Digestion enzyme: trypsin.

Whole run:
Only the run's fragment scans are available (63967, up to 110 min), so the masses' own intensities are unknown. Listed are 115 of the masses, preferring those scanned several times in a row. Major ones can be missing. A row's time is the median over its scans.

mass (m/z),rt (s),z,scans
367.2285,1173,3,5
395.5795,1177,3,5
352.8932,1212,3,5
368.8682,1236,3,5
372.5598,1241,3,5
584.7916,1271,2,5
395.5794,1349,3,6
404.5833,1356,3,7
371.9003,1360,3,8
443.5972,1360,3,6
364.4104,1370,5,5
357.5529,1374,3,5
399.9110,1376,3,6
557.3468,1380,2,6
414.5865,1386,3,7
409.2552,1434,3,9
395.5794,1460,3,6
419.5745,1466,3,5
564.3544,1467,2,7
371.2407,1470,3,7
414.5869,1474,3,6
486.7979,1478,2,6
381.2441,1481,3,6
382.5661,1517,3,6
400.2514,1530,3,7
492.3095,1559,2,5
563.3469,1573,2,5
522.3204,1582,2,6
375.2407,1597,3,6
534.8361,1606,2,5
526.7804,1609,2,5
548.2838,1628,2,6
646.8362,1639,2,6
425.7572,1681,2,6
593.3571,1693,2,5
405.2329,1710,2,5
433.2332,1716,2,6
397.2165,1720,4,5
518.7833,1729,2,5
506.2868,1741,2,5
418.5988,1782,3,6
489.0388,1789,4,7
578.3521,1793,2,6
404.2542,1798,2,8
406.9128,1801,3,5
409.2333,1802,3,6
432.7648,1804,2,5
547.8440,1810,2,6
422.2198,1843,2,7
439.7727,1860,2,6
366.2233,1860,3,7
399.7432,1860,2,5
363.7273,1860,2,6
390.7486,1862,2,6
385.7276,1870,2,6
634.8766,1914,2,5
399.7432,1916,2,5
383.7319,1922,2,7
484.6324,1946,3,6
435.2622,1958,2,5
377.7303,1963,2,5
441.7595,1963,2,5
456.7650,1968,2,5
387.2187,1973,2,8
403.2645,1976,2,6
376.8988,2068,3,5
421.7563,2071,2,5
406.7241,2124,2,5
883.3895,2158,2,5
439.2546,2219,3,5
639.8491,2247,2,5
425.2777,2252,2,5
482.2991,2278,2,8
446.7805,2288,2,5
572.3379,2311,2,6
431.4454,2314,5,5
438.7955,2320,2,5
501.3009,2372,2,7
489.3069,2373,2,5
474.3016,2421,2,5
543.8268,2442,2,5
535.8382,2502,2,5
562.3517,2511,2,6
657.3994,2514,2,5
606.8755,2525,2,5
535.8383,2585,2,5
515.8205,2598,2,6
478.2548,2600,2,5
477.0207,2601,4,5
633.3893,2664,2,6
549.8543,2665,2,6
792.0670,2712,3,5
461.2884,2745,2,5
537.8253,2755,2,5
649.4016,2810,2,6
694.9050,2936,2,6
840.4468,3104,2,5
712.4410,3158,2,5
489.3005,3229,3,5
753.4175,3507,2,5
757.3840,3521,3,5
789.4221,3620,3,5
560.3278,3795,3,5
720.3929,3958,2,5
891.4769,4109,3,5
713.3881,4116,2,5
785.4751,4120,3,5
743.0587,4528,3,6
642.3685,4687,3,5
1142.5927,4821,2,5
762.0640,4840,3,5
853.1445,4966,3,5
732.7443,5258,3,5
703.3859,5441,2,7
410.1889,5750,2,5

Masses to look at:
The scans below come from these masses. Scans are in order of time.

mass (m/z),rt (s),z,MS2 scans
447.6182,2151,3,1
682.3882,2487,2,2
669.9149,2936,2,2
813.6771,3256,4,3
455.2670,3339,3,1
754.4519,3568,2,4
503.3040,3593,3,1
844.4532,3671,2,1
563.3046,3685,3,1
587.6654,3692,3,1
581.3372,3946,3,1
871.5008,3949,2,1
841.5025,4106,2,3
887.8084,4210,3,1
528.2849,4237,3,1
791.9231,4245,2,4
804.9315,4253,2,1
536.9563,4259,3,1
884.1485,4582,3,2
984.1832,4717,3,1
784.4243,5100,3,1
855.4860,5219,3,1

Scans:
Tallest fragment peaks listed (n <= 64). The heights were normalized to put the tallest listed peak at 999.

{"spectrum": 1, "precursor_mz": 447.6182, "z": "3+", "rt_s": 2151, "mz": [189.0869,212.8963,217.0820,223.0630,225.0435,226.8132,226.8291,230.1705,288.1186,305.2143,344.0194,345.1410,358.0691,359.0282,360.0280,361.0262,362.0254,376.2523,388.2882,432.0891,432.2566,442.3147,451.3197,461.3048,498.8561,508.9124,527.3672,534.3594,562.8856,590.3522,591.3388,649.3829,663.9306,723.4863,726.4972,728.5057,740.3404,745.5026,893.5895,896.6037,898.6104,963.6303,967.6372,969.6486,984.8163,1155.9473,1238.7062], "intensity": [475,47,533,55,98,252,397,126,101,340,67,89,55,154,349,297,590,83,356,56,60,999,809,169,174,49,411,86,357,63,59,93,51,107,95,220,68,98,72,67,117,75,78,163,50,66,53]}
Candidates:
  SEAGIK(+304.21)K(+304.21) - 99%
Matched peaks:
442.31  y2(2+)
451.32  y1
217.08  b2
189.09  a2
527.37  y4(2+)
562.89  y5(2+)
305.21  cleaved tag
498.86  y3(2+)
288.12  b3
345.14  b4

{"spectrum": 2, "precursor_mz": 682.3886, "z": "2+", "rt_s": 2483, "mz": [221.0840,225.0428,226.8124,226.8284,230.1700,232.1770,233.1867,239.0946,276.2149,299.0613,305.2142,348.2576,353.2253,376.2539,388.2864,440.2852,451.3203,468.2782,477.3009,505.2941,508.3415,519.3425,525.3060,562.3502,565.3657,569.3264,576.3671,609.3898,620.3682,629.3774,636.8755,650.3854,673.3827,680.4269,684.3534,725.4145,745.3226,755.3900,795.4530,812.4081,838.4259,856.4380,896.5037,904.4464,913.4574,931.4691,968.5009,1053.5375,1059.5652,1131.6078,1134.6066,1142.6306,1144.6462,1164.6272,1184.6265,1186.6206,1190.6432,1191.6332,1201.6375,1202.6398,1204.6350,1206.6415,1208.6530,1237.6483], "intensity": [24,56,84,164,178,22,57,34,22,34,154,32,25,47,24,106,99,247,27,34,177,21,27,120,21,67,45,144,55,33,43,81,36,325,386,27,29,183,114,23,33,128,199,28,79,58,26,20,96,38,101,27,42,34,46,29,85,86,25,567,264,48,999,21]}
Candidates:
  (+304.21)-YTDATGK(+304.21) - 99%
Matched peaks:
684.35  b3
680.43  y4
468.28  b1
896.50  y6
755.39  b4
508.34  y2
305.21  cleaved tag
609.39  y3
856.44  b5
795.45  y5
440.29  a1
451.32  y1
913.46  b6
569.33  b2
673.38  precursor-H2O(2+)
838.43  b5-H2O

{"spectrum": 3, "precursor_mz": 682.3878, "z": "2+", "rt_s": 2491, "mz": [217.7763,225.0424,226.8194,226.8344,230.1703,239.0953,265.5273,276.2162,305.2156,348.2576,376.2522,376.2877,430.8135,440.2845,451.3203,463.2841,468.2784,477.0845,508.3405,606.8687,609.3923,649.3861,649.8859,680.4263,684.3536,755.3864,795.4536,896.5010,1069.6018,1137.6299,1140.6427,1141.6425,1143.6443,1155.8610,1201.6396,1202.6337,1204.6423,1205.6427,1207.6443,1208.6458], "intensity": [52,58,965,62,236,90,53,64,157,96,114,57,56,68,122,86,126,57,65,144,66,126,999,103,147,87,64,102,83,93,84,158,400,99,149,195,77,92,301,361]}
Same precursor as scan 2 and at about the same time. The peaks in common include that scan's b3, b4, y1, y2, y3, y4, y5 and y6.
Candidates:
  (+304.21)-YTDATGK(+304.21) - 90%
Matched peaks:
305.22  cleaved tag
684.35  b3
468.28  b1
451.32  y1
680.43  y4
896.50  y6
755.39  b4
440.28  a1
609.39  y3
508.34  y2
795.45  y5

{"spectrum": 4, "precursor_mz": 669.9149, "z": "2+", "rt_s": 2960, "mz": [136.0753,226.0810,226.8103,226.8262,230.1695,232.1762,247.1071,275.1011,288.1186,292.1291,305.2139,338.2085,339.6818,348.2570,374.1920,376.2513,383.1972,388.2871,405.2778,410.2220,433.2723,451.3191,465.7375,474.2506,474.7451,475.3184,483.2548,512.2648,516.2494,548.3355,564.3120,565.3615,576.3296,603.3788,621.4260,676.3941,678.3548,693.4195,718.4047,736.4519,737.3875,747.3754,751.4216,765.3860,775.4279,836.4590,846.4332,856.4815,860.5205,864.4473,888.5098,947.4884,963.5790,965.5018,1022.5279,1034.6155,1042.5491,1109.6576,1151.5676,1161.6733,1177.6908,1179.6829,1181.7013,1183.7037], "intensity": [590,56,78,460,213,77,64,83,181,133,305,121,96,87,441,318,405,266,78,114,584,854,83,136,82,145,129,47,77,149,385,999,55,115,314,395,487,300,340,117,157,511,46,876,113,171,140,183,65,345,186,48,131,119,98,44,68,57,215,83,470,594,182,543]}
Candidates:
  (+304.21)-AVQDGLK(+304.21) - 98%
Matched peaks:
451.32  y1
718.40  b4
376.25  b1
621.43  y3
305.21  cleaved tag
888.51  b6
475.32  b2
963.58  y6
736.45  y4
603.38  b3
775.43  b5
348.26  a1
860.52  a6
Likely interfering peptide: (+304.21)-QMNSVTGEYQNK(+304.21), charge 3, m/z 669.69; its peaks: b2 564.31, y2 565.36, b3 678.35, y3 693.42, b4 765.39, y4 856.48, b6 965.50, b7 1022.53, y6 1042.55, b8 1151.57

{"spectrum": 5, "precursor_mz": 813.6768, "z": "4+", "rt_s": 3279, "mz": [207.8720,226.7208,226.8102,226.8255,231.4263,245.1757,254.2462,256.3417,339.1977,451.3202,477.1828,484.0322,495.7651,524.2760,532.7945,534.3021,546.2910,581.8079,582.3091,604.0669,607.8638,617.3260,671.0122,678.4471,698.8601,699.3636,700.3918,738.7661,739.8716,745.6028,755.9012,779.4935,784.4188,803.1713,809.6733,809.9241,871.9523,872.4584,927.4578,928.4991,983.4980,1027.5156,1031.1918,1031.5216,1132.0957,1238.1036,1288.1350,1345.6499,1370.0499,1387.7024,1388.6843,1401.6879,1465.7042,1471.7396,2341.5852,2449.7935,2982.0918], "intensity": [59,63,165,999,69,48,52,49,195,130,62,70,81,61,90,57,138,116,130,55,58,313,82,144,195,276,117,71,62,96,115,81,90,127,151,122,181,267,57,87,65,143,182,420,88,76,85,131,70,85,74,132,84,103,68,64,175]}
Candidates:
  (+304.21)-RTDAQNTAAYIGNGDRAETYTGGLK(+304.21) - 99%
Matched peaks:
1031.52  b17-H2O(2+)
617.33  b9(2+)
699.36  b10(2+)+i
872.46  y14(2+)+i
339.20  b3(2+)
698.86  b10(2+)
871.95  y14(2+)
678.45  y4
546.29  b7(2+)
1345.65  y23(2+)
582.31  b8(2+)+i
451.32  y1
700.39  y10(2+)
581.81  b8(2+)
928.50  y15(2+)
1288.14  y22(2+)
779.49  y5
495.77  b6(2+)

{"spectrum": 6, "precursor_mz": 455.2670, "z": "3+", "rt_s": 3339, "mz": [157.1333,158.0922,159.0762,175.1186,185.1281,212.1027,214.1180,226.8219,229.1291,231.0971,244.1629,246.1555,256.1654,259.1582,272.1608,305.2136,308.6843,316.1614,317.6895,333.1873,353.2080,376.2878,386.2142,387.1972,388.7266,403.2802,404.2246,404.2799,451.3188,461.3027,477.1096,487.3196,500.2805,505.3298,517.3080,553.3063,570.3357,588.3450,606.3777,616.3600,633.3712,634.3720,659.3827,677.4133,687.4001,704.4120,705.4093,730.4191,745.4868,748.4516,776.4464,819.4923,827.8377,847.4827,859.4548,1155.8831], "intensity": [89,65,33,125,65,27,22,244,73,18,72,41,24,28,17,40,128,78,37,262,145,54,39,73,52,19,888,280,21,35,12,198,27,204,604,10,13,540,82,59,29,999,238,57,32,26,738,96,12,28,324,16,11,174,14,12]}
Candidates:
  (+304.21)-VTEAAALASAR - 99%
Matched peaks:
634.37  b3
404.22  y4
705.41  b4
517.31  y5
588.35  y6
776.45  b5
404.28  b1
333.19  y3
659.38  y7
505.33  b2
487.32  b2-H2O
847.48  b6
175.12  y1
730.42  y8
157.13  AL-CO internal
606.38  a3
316.16  y3-NH3
387.20  y4-NH3
229.13  y2-NH3
158.09  y1-NH3
185.13  AL internal
616.36  b3-H2O
677.41  a4
376.29  a1
246.16  y2
305.21  cleaved tag
386.21  y4-H2O
159.08  AS internal
687.40  b4-H2O
748.45  a5
259.16  y5(2+)
500.28  y5-NH3
256.17  AAL internal
214.12  AAA internal
231.10  TE internal
272.16  LAS internal
819.49  a6
859.45  y9
570.34  y6-H2O

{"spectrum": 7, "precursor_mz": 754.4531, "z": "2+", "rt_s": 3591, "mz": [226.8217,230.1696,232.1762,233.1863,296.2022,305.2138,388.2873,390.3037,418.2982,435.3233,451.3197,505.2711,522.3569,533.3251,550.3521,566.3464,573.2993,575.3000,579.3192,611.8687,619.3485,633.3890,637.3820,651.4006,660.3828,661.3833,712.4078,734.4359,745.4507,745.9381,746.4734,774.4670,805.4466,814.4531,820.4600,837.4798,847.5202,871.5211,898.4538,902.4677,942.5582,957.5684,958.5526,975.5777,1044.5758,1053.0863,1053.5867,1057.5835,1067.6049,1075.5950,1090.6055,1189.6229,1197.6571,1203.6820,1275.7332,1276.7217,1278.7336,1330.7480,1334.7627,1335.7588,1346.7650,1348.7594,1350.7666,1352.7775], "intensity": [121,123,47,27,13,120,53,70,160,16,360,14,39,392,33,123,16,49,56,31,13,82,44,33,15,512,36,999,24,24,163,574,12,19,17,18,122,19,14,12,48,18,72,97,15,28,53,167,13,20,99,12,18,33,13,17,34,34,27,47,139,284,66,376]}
Candidates:
  (+304.21)-LDQLPADK(+304.21) - 99%
Matched peaks:
734.44  y4
774.47  b4
661.38  b3
533.33  b2
451.32  y1
1057.58  b7
746.47  a4
418.30  b1
566.35  y2
847.52  y5
305.21  cleaved tag
1090.61  y7
975.58  y6
633.39  a3
958.55  y6-NH3
390.30  a1
942.56  b6
637.38  y3
745.94  precursor-NH3(2+)
745.45  precursor-H2O(2+)
871.52  b5
957.57  y6-H2O

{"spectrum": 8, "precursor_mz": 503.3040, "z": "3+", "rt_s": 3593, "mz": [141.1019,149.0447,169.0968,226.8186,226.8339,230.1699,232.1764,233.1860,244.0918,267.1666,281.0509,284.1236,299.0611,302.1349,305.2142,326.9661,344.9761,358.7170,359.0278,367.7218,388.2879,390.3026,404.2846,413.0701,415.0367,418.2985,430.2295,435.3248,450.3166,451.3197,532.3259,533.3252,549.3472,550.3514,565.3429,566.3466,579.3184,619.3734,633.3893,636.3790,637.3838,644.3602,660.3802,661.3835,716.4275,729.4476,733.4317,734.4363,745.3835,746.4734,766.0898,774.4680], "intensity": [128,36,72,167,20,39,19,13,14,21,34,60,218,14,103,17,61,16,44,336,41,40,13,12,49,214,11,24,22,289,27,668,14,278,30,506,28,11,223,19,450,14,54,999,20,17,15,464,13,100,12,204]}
The same neutral mass as scan 7, at another charge and at about the same time. Recurring here: scan 7's b1, b2, b3, b4, y1, y2, y3 and y4.
Candidates:
  (+304.21)-LDQLPADK(+304.21) - 99%
Matched peaks:
661.38  b3
533.33  b2
566.35  y2
734.44  y4
637.38  y3
367.72  y4(2+)
451.32  y1
633.39  a3
418.30  b1
774.47  b4
141.10  PA-CO internal
305.21  cleaved tag
746.47  a4
169.10  PA internal
284.12  PAD internal
390.30  a1
716.43  y4-H2O
358.72  y4-H2O(2+)
644.36  b3-NH3
244.09  DQ internal
619.37  y3-H2O

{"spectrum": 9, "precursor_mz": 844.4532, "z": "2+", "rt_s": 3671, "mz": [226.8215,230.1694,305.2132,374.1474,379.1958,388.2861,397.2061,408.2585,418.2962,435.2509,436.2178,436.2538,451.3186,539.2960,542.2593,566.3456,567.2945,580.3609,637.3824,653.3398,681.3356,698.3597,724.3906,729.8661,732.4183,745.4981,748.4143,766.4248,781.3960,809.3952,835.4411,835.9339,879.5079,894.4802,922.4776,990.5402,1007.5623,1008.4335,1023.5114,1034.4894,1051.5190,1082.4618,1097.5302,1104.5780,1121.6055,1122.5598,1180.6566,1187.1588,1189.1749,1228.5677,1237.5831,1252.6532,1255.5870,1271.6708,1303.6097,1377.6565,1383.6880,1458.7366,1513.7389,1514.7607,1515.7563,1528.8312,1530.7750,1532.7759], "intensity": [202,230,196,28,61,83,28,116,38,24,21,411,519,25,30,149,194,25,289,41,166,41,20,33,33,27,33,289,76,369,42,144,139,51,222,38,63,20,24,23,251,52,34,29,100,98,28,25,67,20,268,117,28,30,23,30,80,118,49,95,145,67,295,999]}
Candidates:
  (+304.21)-MMNQIEADK(+304.21) - 99%
Matched peaks:
451.32  y1
436.25  b1
809.40  b4
766.42  y4
637.38  y3
1237.58  b8
1051.52  b6
922.48  b5
305.21  cleaved tag
567.29  b2
681.34  b3
566.35  y2
835.93  precursor-NH3(2+)
879.51  y5
1252.65  y8
408.26  a1
1121.61  y7
1122.56  b7
781.40  a4
1007.56  y6
894.48  a5
835.44  precursor-H2O(2+)
653.34  a3
990.54  y6-NH3
748.41  y4-H2O
1104.58  y7-NH3
374.15  MNQ internal
539.30  a2
1034.49  b6-NH3

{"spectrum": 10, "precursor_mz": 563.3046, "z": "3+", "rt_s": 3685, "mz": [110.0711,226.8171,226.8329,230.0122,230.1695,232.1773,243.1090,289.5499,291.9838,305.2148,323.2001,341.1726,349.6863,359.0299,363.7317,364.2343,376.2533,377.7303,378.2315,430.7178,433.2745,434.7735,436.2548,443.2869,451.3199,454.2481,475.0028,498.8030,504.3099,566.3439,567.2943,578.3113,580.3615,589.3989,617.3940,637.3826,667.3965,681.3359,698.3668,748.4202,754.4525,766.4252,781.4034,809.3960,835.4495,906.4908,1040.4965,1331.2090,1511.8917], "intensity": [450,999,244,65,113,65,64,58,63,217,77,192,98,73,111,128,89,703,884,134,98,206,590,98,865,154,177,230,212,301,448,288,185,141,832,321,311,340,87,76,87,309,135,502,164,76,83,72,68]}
The same neutral mass as scan 9, in a different charge state and at about the same time. Shared peaks include scan 9's b1, b2, b3, b4, y1, y2, y3 and y4.
Candidates:
  (+304.21)-MMNQIEADK(+304.21) - 99%
Matched peaks:
451.32  y1
436.25  b1
809.40  b4
567.29  b2
681.34  b3
637.38  y3
766.43  y4
566.34  y2
305.21  cleaved tag
781.40  a4
748.42  y4-H2O

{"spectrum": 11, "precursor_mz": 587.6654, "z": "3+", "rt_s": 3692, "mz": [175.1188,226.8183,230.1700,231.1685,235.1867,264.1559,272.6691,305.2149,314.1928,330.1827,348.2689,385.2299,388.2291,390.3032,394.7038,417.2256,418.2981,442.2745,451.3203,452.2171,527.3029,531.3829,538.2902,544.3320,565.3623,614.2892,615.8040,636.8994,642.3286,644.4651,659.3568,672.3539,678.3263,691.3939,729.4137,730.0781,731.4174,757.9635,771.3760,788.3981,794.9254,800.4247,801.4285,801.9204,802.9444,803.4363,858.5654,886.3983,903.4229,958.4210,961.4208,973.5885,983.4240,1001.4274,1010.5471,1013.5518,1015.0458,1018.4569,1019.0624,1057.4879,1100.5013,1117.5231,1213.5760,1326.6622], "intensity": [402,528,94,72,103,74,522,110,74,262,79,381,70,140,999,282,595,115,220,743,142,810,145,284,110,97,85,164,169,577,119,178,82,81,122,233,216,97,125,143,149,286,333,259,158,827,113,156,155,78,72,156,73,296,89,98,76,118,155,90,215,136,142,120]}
Candidates:
  (+304.21)-ILIVDDEDNVRR - 99%
Matched peaks:
394.70  y6(2+)
531.38  b2
452.22  y7(2+)
418.30  b1
644.47  b3
272.67  y4(2+)
175.12  y1
1001.43  y8-NH3
544.33  y4
330.18  y5(2+)
1100.50  y9-NH3
672.35  y11(2+)
642.33  y5-NH3
973.59  b6
886.40  y7-NH3
903.42  y7
788.40  y6
527.30  y4-NH3
1213.58  y10-NH3
390.30  a1
1117.52  y9
771.38  y6-NH3
1326.66  y11-NH3
659.36  y5
1018.46  y8
858.57  b5
305.21  cleaved tag
615.80  y10(2+)
264.16  y4-NH3(2+)
314.19  y2-NH3

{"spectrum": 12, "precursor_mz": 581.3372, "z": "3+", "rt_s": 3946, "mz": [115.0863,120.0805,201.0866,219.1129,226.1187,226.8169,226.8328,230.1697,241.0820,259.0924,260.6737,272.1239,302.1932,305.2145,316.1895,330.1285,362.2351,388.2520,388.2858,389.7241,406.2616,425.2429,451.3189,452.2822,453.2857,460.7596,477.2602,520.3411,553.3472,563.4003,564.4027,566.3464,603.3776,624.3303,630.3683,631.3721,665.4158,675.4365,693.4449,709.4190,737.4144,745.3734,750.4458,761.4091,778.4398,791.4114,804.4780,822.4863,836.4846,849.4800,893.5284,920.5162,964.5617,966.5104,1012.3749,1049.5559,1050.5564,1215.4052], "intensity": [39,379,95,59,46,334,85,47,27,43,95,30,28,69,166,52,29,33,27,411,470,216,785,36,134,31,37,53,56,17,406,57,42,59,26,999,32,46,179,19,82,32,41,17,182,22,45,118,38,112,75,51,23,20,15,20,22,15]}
Candidates:
  (+304.21)-TPQFAAEELK(+304.21) - 99%
Matched peaks:
631.37  b3
451.32  y1
406.26  b1
564.40  y2
120.08  imm(F)
778.44  b4
693.44  y3
822.49  y4
849.48  b5
201.09  AE internal
893.53  y5
305.21  cleaved tag
219.11  FA internal
330.13  AEE internal
920.52  b6
226.12  PQ internal
675.44  y3-H2O
804.48  y4-H2O
259.09  EE internal
603.38  a3
750.45  a4
272.12  AAE internal
241.08  EE-H2O internal
964.56  y6
1050.56  b7+i
1049.56  b7
761.41  b4-NH3

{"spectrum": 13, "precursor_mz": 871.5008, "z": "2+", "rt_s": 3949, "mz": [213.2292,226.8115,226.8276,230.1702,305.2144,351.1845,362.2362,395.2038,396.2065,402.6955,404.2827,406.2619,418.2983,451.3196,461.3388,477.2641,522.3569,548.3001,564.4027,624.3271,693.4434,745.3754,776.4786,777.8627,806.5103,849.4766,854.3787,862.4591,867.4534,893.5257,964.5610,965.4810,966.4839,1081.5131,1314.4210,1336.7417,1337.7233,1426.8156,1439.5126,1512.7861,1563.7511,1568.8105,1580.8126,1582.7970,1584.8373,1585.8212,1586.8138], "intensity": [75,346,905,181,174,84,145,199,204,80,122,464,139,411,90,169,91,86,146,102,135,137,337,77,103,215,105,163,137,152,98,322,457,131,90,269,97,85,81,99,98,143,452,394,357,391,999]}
The same neutral mass as scan 12, at another charge and at about the same time. The peaks in common include scan 12's b1, b5, y1, y2, y3, y5 and y6.
Candidates:
  (+304.21)-TPQFAAEELK(+304.21) - 99%
Matched peaks:
406.26  b1
451.32  y1
1336.74  y9
849.48  b5
305.21  cleaved tag
893.53  y5
564.40  y2
693.44  y3
964.56  y6

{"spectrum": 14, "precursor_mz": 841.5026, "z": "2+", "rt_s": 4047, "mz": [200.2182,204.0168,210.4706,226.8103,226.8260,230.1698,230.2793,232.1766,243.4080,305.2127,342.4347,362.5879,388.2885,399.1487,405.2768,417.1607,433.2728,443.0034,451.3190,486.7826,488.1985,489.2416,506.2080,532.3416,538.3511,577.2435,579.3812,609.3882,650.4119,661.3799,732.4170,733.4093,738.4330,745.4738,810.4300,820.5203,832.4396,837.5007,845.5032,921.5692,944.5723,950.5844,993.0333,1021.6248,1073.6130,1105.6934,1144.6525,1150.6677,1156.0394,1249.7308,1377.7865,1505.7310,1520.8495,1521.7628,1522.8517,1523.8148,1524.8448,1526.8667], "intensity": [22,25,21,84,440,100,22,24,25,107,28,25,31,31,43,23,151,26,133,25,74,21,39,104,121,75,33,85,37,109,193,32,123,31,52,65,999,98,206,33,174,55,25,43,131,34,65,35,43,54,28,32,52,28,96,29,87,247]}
Candidates:
  (+304.21)-QVEALVEASK(+304.21) - 99%
Matched peaks:
845.50  b5
732.42  b4
944.57  b6
433.27  b1
451.32  y1
1073.61  b7
738.43  y4
538.35  y2
661.38  b3
305.21  cleaved tag
532.34  b2
837.50  y5
609.39  y3
1144.65  b8
950.58  y6
1249.73  y9
1021.62  y7
405.28  a1
1150.67  y8

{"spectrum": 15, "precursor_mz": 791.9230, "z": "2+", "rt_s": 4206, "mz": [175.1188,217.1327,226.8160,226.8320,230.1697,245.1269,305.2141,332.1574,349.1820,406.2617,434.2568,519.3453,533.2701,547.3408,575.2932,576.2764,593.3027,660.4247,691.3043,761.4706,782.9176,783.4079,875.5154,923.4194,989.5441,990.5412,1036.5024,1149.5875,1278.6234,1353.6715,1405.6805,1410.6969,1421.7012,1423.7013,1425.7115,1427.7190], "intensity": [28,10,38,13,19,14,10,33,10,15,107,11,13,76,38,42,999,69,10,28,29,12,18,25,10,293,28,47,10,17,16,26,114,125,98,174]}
Candidates:
  (+304.21)-ELLTNDPFSSR - 99%
Matched peaks:
593.30  y5
990.54  b6
434.26  b1
547.34  b2
660.42  b3
1149.59  y10
576.28  y5-NH3
575.29  y10(2+)
332.16  y3-NH3
782.92  precursor-H2O(2+)
761.47  b4
175.12  y1
1036.50  y9
923.42  y8
875.52  b5
406.26  a1
245.13  y2-NH3
783.41  precursor-NH3(2+)
519.35  a2
349.18  y3
305.21  cleaved tag
691.30  y6-NH3

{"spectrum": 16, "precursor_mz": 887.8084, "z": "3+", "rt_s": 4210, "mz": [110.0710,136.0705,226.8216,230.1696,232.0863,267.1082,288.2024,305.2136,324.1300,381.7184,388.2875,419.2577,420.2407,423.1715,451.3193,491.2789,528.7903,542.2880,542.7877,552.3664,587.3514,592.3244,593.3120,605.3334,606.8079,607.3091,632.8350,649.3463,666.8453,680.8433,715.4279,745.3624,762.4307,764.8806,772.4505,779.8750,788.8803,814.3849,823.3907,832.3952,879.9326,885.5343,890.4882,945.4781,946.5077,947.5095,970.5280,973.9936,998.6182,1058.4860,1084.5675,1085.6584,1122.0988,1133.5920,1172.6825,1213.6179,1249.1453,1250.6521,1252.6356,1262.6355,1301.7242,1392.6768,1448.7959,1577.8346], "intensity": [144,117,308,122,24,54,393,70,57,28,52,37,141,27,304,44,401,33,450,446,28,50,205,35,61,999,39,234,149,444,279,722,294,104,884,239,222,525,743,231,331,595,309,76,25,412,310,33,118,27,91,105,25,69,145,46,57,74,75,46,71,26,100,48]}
Candidates:
  (+304.21)-DATGIQGHEFESSIIGYTK(+304.21) - 99%
Matched peaks:
607.31  b9(2+)
772.45  y4
823.39  b13-H2O(2+)
745.36  b11(2+)
885.53  y5
542.79  b8(2+)
552.37  y2
680.84  b10(2+)
947.51  b7
879.93  b14-H2O(2+)
890.49  b6
451.32  y1
762.43  b5
715.43  y3
779.88  b12-H2O(2+)
649.35  b4
832.40  b13(2+)
788.88  b12(2+)
1172.68  y8
110.07  imm(H)
420.24  b1
998.62  y6
1085.66  y7
1448.80  y10
1084.57  b8
945.48  b15(2+)
1301.72  y9
305.21  cleaved tag
324.13  GHE internal
267.11  HE internal
592.32  b3
1577.83  y11
1213.62  b9
491.28  b2
973.99  b16(2+)

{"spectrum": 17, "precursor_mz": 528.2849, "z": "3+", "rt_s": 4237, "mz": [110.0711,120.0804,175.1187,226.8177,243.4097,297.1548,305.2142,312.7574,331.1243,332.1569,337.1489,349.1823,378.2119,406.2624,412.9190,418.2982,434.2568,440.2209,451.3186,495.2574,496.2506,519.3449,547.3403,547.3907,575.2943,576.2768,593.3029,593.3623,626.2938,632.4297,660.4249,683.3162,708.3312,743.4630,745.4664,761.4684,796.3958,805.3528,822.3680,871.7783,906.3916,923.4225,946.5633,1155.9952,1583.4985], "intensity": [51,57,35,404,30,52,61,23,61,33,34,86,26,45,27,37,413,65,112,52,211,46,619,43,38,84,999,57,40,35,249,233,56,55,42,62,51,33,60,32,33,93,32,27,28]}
The same neutral mass as scan 15, in a different charge state. Recurring here: that scan's b2, b3, b4, y1, y3, y5, y8 and y10(2+).
Candidates:
  (+304.21)-ELLTNDPFSSR - 99%
Matched peaks:
593.30  y5
547.34  b2
434.26  b1
660.42  b3
496.25  y4
923.42  y8
349.18  y3
576.28  y5-NH3
761.47  b4
305.21  cleaved tag
331.12  TND internal
822.37  y7
120.08  imm(F)
708.33  y6
743.46  b4-H2O
297.15  y5(2+)
519.34  a2
406.26  a1
575.29  y10(2+)
632.43  a3
175.12  y1
805.35  y7-NH3
332.16  y3-NH3
906.39  y8-NH3

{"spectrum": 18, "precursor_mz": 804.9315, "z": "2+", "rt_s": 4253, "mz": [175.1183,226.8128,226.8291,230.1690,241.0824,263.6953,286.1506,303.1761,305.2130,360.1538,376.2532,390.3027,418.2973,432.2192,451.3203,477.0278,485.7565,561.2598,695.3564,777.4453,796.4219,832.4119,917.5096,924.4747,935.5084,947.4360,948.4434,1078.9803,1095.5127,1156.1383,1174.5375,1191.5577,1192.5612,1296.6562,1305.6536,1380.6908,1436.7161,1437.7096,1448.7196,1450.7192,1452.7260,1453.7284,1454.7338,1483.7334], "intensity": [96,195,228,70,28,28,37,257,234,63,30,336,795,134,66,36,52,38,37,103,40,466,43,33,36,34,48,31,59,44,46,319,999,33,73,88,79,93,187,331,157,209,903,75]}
Candidates:
  (+304.21)-LPFDASIEEQR - 99%
Matched peaks:
418.30  b1
832.41  y7
390.30  a1
1191.56  y10
303.18  y2
305.21  cleaved tag
432.22  y3
777.45  b4
175.12  y1
360.15  PFD internal
1174.54  y10-NH3
917.51  b6-H2O
796.42  precursor-NH3(2+)
561.26  y4
286.15  y2-NH3
935.51  b6
947.44  y8

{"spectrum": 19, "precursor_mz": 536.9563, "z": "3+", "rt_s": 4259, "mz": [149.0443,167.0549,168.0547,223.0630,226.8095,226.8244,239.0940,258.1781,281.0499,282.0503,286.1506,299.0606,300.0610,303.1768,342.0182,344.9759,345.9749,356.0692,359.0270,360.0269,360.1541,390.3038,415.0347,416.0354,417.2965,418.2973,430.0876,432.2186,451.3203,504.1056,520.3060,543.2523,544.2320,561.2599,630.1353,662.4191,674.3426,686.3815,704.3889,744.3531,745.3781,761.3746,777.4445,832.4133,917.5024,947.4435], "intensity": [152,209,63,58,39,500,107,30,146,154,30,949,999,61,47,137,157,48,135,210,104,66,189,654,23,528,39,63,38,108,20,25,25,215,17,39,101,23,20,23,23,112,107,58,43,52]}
Same neutral mass as scan 18, in a different charge state and at about the same time. The peaks in common include that scan's b1, b4, y2, y3, y4, y7 and y8.
Candidates:
  (+304.21)-LPFDASIEEQR - 99%
Matched peaks:
418.30  b1
561.26  y4
761.37  y6
777.44  b4
360.15  PFD internal
674.34  y5
390.30  a1
432.22  y3
303.18  y2
832.41  y7
947.44  y8
917.50  b6-H2O
662.42  b3
286.15  y2-NH3
544.23  y4-NH3
543.25  y4-H2O
744.35  y6-NH3

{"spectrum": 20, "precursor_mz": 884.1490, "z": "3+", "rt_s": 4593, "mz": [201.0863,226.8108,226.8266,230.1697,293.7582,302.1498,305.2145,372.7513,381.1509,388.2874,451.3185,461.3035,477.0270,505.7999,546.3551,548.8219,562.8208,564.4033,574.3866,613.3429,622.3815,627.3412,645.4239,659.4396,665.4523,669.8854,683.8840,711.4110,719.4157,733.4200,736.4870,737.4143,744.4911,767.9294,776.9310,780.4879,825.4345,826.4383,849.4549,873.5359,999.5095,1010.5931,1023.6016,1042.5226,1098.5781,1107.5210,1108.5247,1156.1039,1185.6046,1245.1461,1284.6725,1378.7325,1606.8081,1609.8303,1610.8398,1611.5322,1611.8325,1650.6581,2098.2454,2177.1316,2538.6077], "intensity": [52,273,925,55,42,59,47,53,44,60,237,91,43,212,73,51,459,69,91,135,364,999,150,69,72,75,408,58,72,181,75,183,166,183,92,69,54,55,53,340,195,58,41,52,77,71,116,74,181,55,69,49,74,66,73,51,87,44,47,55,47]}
Candidates:
  (+304.21)-GVLAVEHNELVSVDFN(+0.98)GNK(+304.21) - 99%
Matched peaks:
627.34  b9(2+)
562.82  b8(2+)
683.88  b10(2+)
622.38  y3
873.54  b6
451.32  y1
505.80  b7(2+)
999.51  y6
737.41  y4
767.93  b12-H2O(2+)
1185.60  y8
733.42  b11(2+)
744.49  b5
645.42  b4
776.93  b12(2+)
461.30  b2
574.39  b3
1098.58  y7
1284.67  y9
1010.59  b7
305.21  cleaved tag
381.15  EHN internal

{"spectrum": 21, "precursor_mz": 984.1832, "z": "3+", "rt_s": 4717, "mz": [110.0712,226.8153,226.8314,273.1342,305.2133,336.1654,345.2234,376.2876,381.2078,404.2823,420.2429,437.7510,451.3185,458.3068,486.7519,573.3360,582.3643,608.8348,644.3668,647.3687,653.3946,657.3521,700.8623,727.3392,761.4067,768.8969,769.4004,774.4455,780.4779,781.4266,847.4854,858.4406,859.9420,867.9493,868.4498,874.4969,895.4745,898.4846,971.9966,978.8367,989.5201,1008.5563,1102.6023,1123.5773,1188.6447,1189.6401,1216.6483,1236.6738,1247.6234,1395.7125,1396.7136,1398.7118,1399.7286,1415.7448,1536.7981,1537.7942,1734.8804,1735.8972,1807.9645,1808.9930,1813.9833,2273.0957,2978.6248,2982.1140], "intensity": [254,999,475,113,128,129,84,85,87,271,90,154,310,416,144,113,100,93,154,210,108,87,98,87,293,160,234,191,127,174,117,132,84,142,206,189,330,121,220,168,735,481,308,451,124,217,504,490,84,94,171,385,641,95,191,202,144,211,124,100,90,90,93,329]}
Candidates:
  (+304.21)-VNENLDINPTHYLDINHADIVAR - 99%
Matched peaks:
989.52  b6
1399.73  y12
1216.65  b8
1236.67  y11
1008.56  y9
1123.58  y10
458.31  y4
895.47  y8
1102.60  b7
761.41  b4
404.28  b1
110.07  imm(H)
769.40  y13(2+)+i
972.00  b14(2+)
1735.90  y15+i
647.37  b3
868.45  y15(2+)+i
1537.79  y13+i
1536.80  y13
874.50  b5
781.43  y7
768.90  y13(2+)
644.37  y6
1734.88  y15
867.95  y15(2+)
336.17  PTH internal
305.21  cleaved tag
1188.64  a8
573.34  y5
727.34  PTHYLD internal
376.29  a1
345.22  y3

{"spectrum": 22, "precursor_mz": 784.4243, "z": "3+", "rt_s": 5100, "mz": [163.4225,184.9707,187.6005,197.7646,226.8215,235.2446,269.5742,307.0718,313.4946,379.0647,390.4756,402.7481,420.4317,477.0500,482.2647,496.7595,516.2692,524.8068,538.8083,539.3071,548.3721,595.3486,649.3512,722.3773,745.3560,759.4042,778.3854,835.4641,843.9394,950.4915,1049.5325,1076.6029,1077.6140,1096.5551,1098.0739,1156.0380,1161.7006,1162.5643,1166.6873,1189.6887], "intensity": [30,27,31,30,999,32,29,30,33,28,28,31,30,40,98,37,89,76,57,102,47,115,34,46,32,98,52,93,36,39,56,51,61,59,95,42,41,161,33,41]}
Candidates:
  (+304.21)-RLEEMLLPDDLAYAEIR - 90%
Matched peaks:
1162.56  y10
595.35  b7(2+)
482.26  b5(2+)
835.46  y7
1077.61  b6+i
538.81  b6(2+)
1076.60  b6
722.38  y6
1161.70  a7
1189.69  b7
950.49  y8

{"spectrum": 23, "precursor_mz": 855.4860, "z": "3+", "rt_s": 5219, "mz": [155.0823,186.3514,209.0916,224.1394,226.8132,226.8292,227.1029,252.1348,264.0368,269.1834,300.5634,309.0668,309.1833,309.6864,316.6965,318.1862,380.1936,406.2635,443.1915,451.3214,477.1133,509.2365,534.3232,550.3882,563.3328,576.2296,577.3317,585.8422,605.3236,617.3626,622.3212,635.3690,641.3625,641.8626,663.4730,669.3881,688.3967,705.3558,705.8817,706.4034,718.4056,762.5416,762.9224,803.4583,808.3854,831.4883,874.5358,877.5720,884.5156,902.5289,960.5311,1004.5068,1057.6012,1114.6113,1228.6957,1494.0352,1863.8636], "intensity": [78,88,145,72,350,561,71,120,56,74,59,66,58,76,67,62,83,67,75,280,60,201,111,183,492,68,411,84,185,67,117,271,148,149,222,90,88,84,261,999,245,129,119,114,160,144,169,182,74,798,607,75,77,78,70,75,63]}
Candidates: unidentified

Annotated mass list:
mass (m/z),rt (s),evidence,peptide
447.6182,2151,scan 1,SEAGIK(+304.21)K(+304.21)
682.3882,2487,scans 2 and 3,(+304.21)-YTDATGK(+304.21)
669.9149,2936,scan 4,(+304.21)-AVQDGLK(+304.21)
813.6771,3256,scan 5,(+304.21)-RTDAQNTAAYIGNGDRAETYTGGLK(+304.21)
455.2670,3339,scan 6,(+304.21)-VTEAAALASAR
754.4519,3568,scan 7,(+304.21)-LDQLPADK(+304.21)
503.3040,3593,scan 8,(+304.21)-LDQLPADK(+304.21)
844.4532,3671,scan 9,(+304.21)-MMNQIEADK(+304.21)
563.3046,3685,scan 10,(+304.21)-MMNQIEADK(+304.21)
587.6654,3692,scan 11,(+304.21)-ILIVDDEDNVRR
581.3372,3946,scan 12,(+304.21)-TPQFAAEELK(+304.21)
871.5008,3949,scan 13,(+304.21)-TPQFAAEELK(+304.21)
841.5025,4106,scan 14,(+304.21)-QVEALVEASK(+304.21)
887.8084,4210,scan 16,(+304.21)-DATGIQGHEFESSIIGYTK(+304.21)
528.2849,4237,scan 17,(+304.21)-ELLTNDPFSSR
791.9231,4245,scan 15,(+304.21)-ELLTNDPFSSR
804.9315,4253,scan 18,(+304.21)-LPFDASIEEQR
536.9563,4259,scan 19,(+304.21)-LPFDASIEEQR
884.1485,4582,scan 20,(+304.21)-GVLAVEHNELVSVDFN(+0.98)GNK(+304.21)
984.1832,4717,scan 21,(+304.21)-VNENLDINPTHYLDINHADIVAR
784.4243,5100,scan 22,(+304.21)-RLEEMLLPDDLAYAEIR
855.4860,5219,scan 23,unknown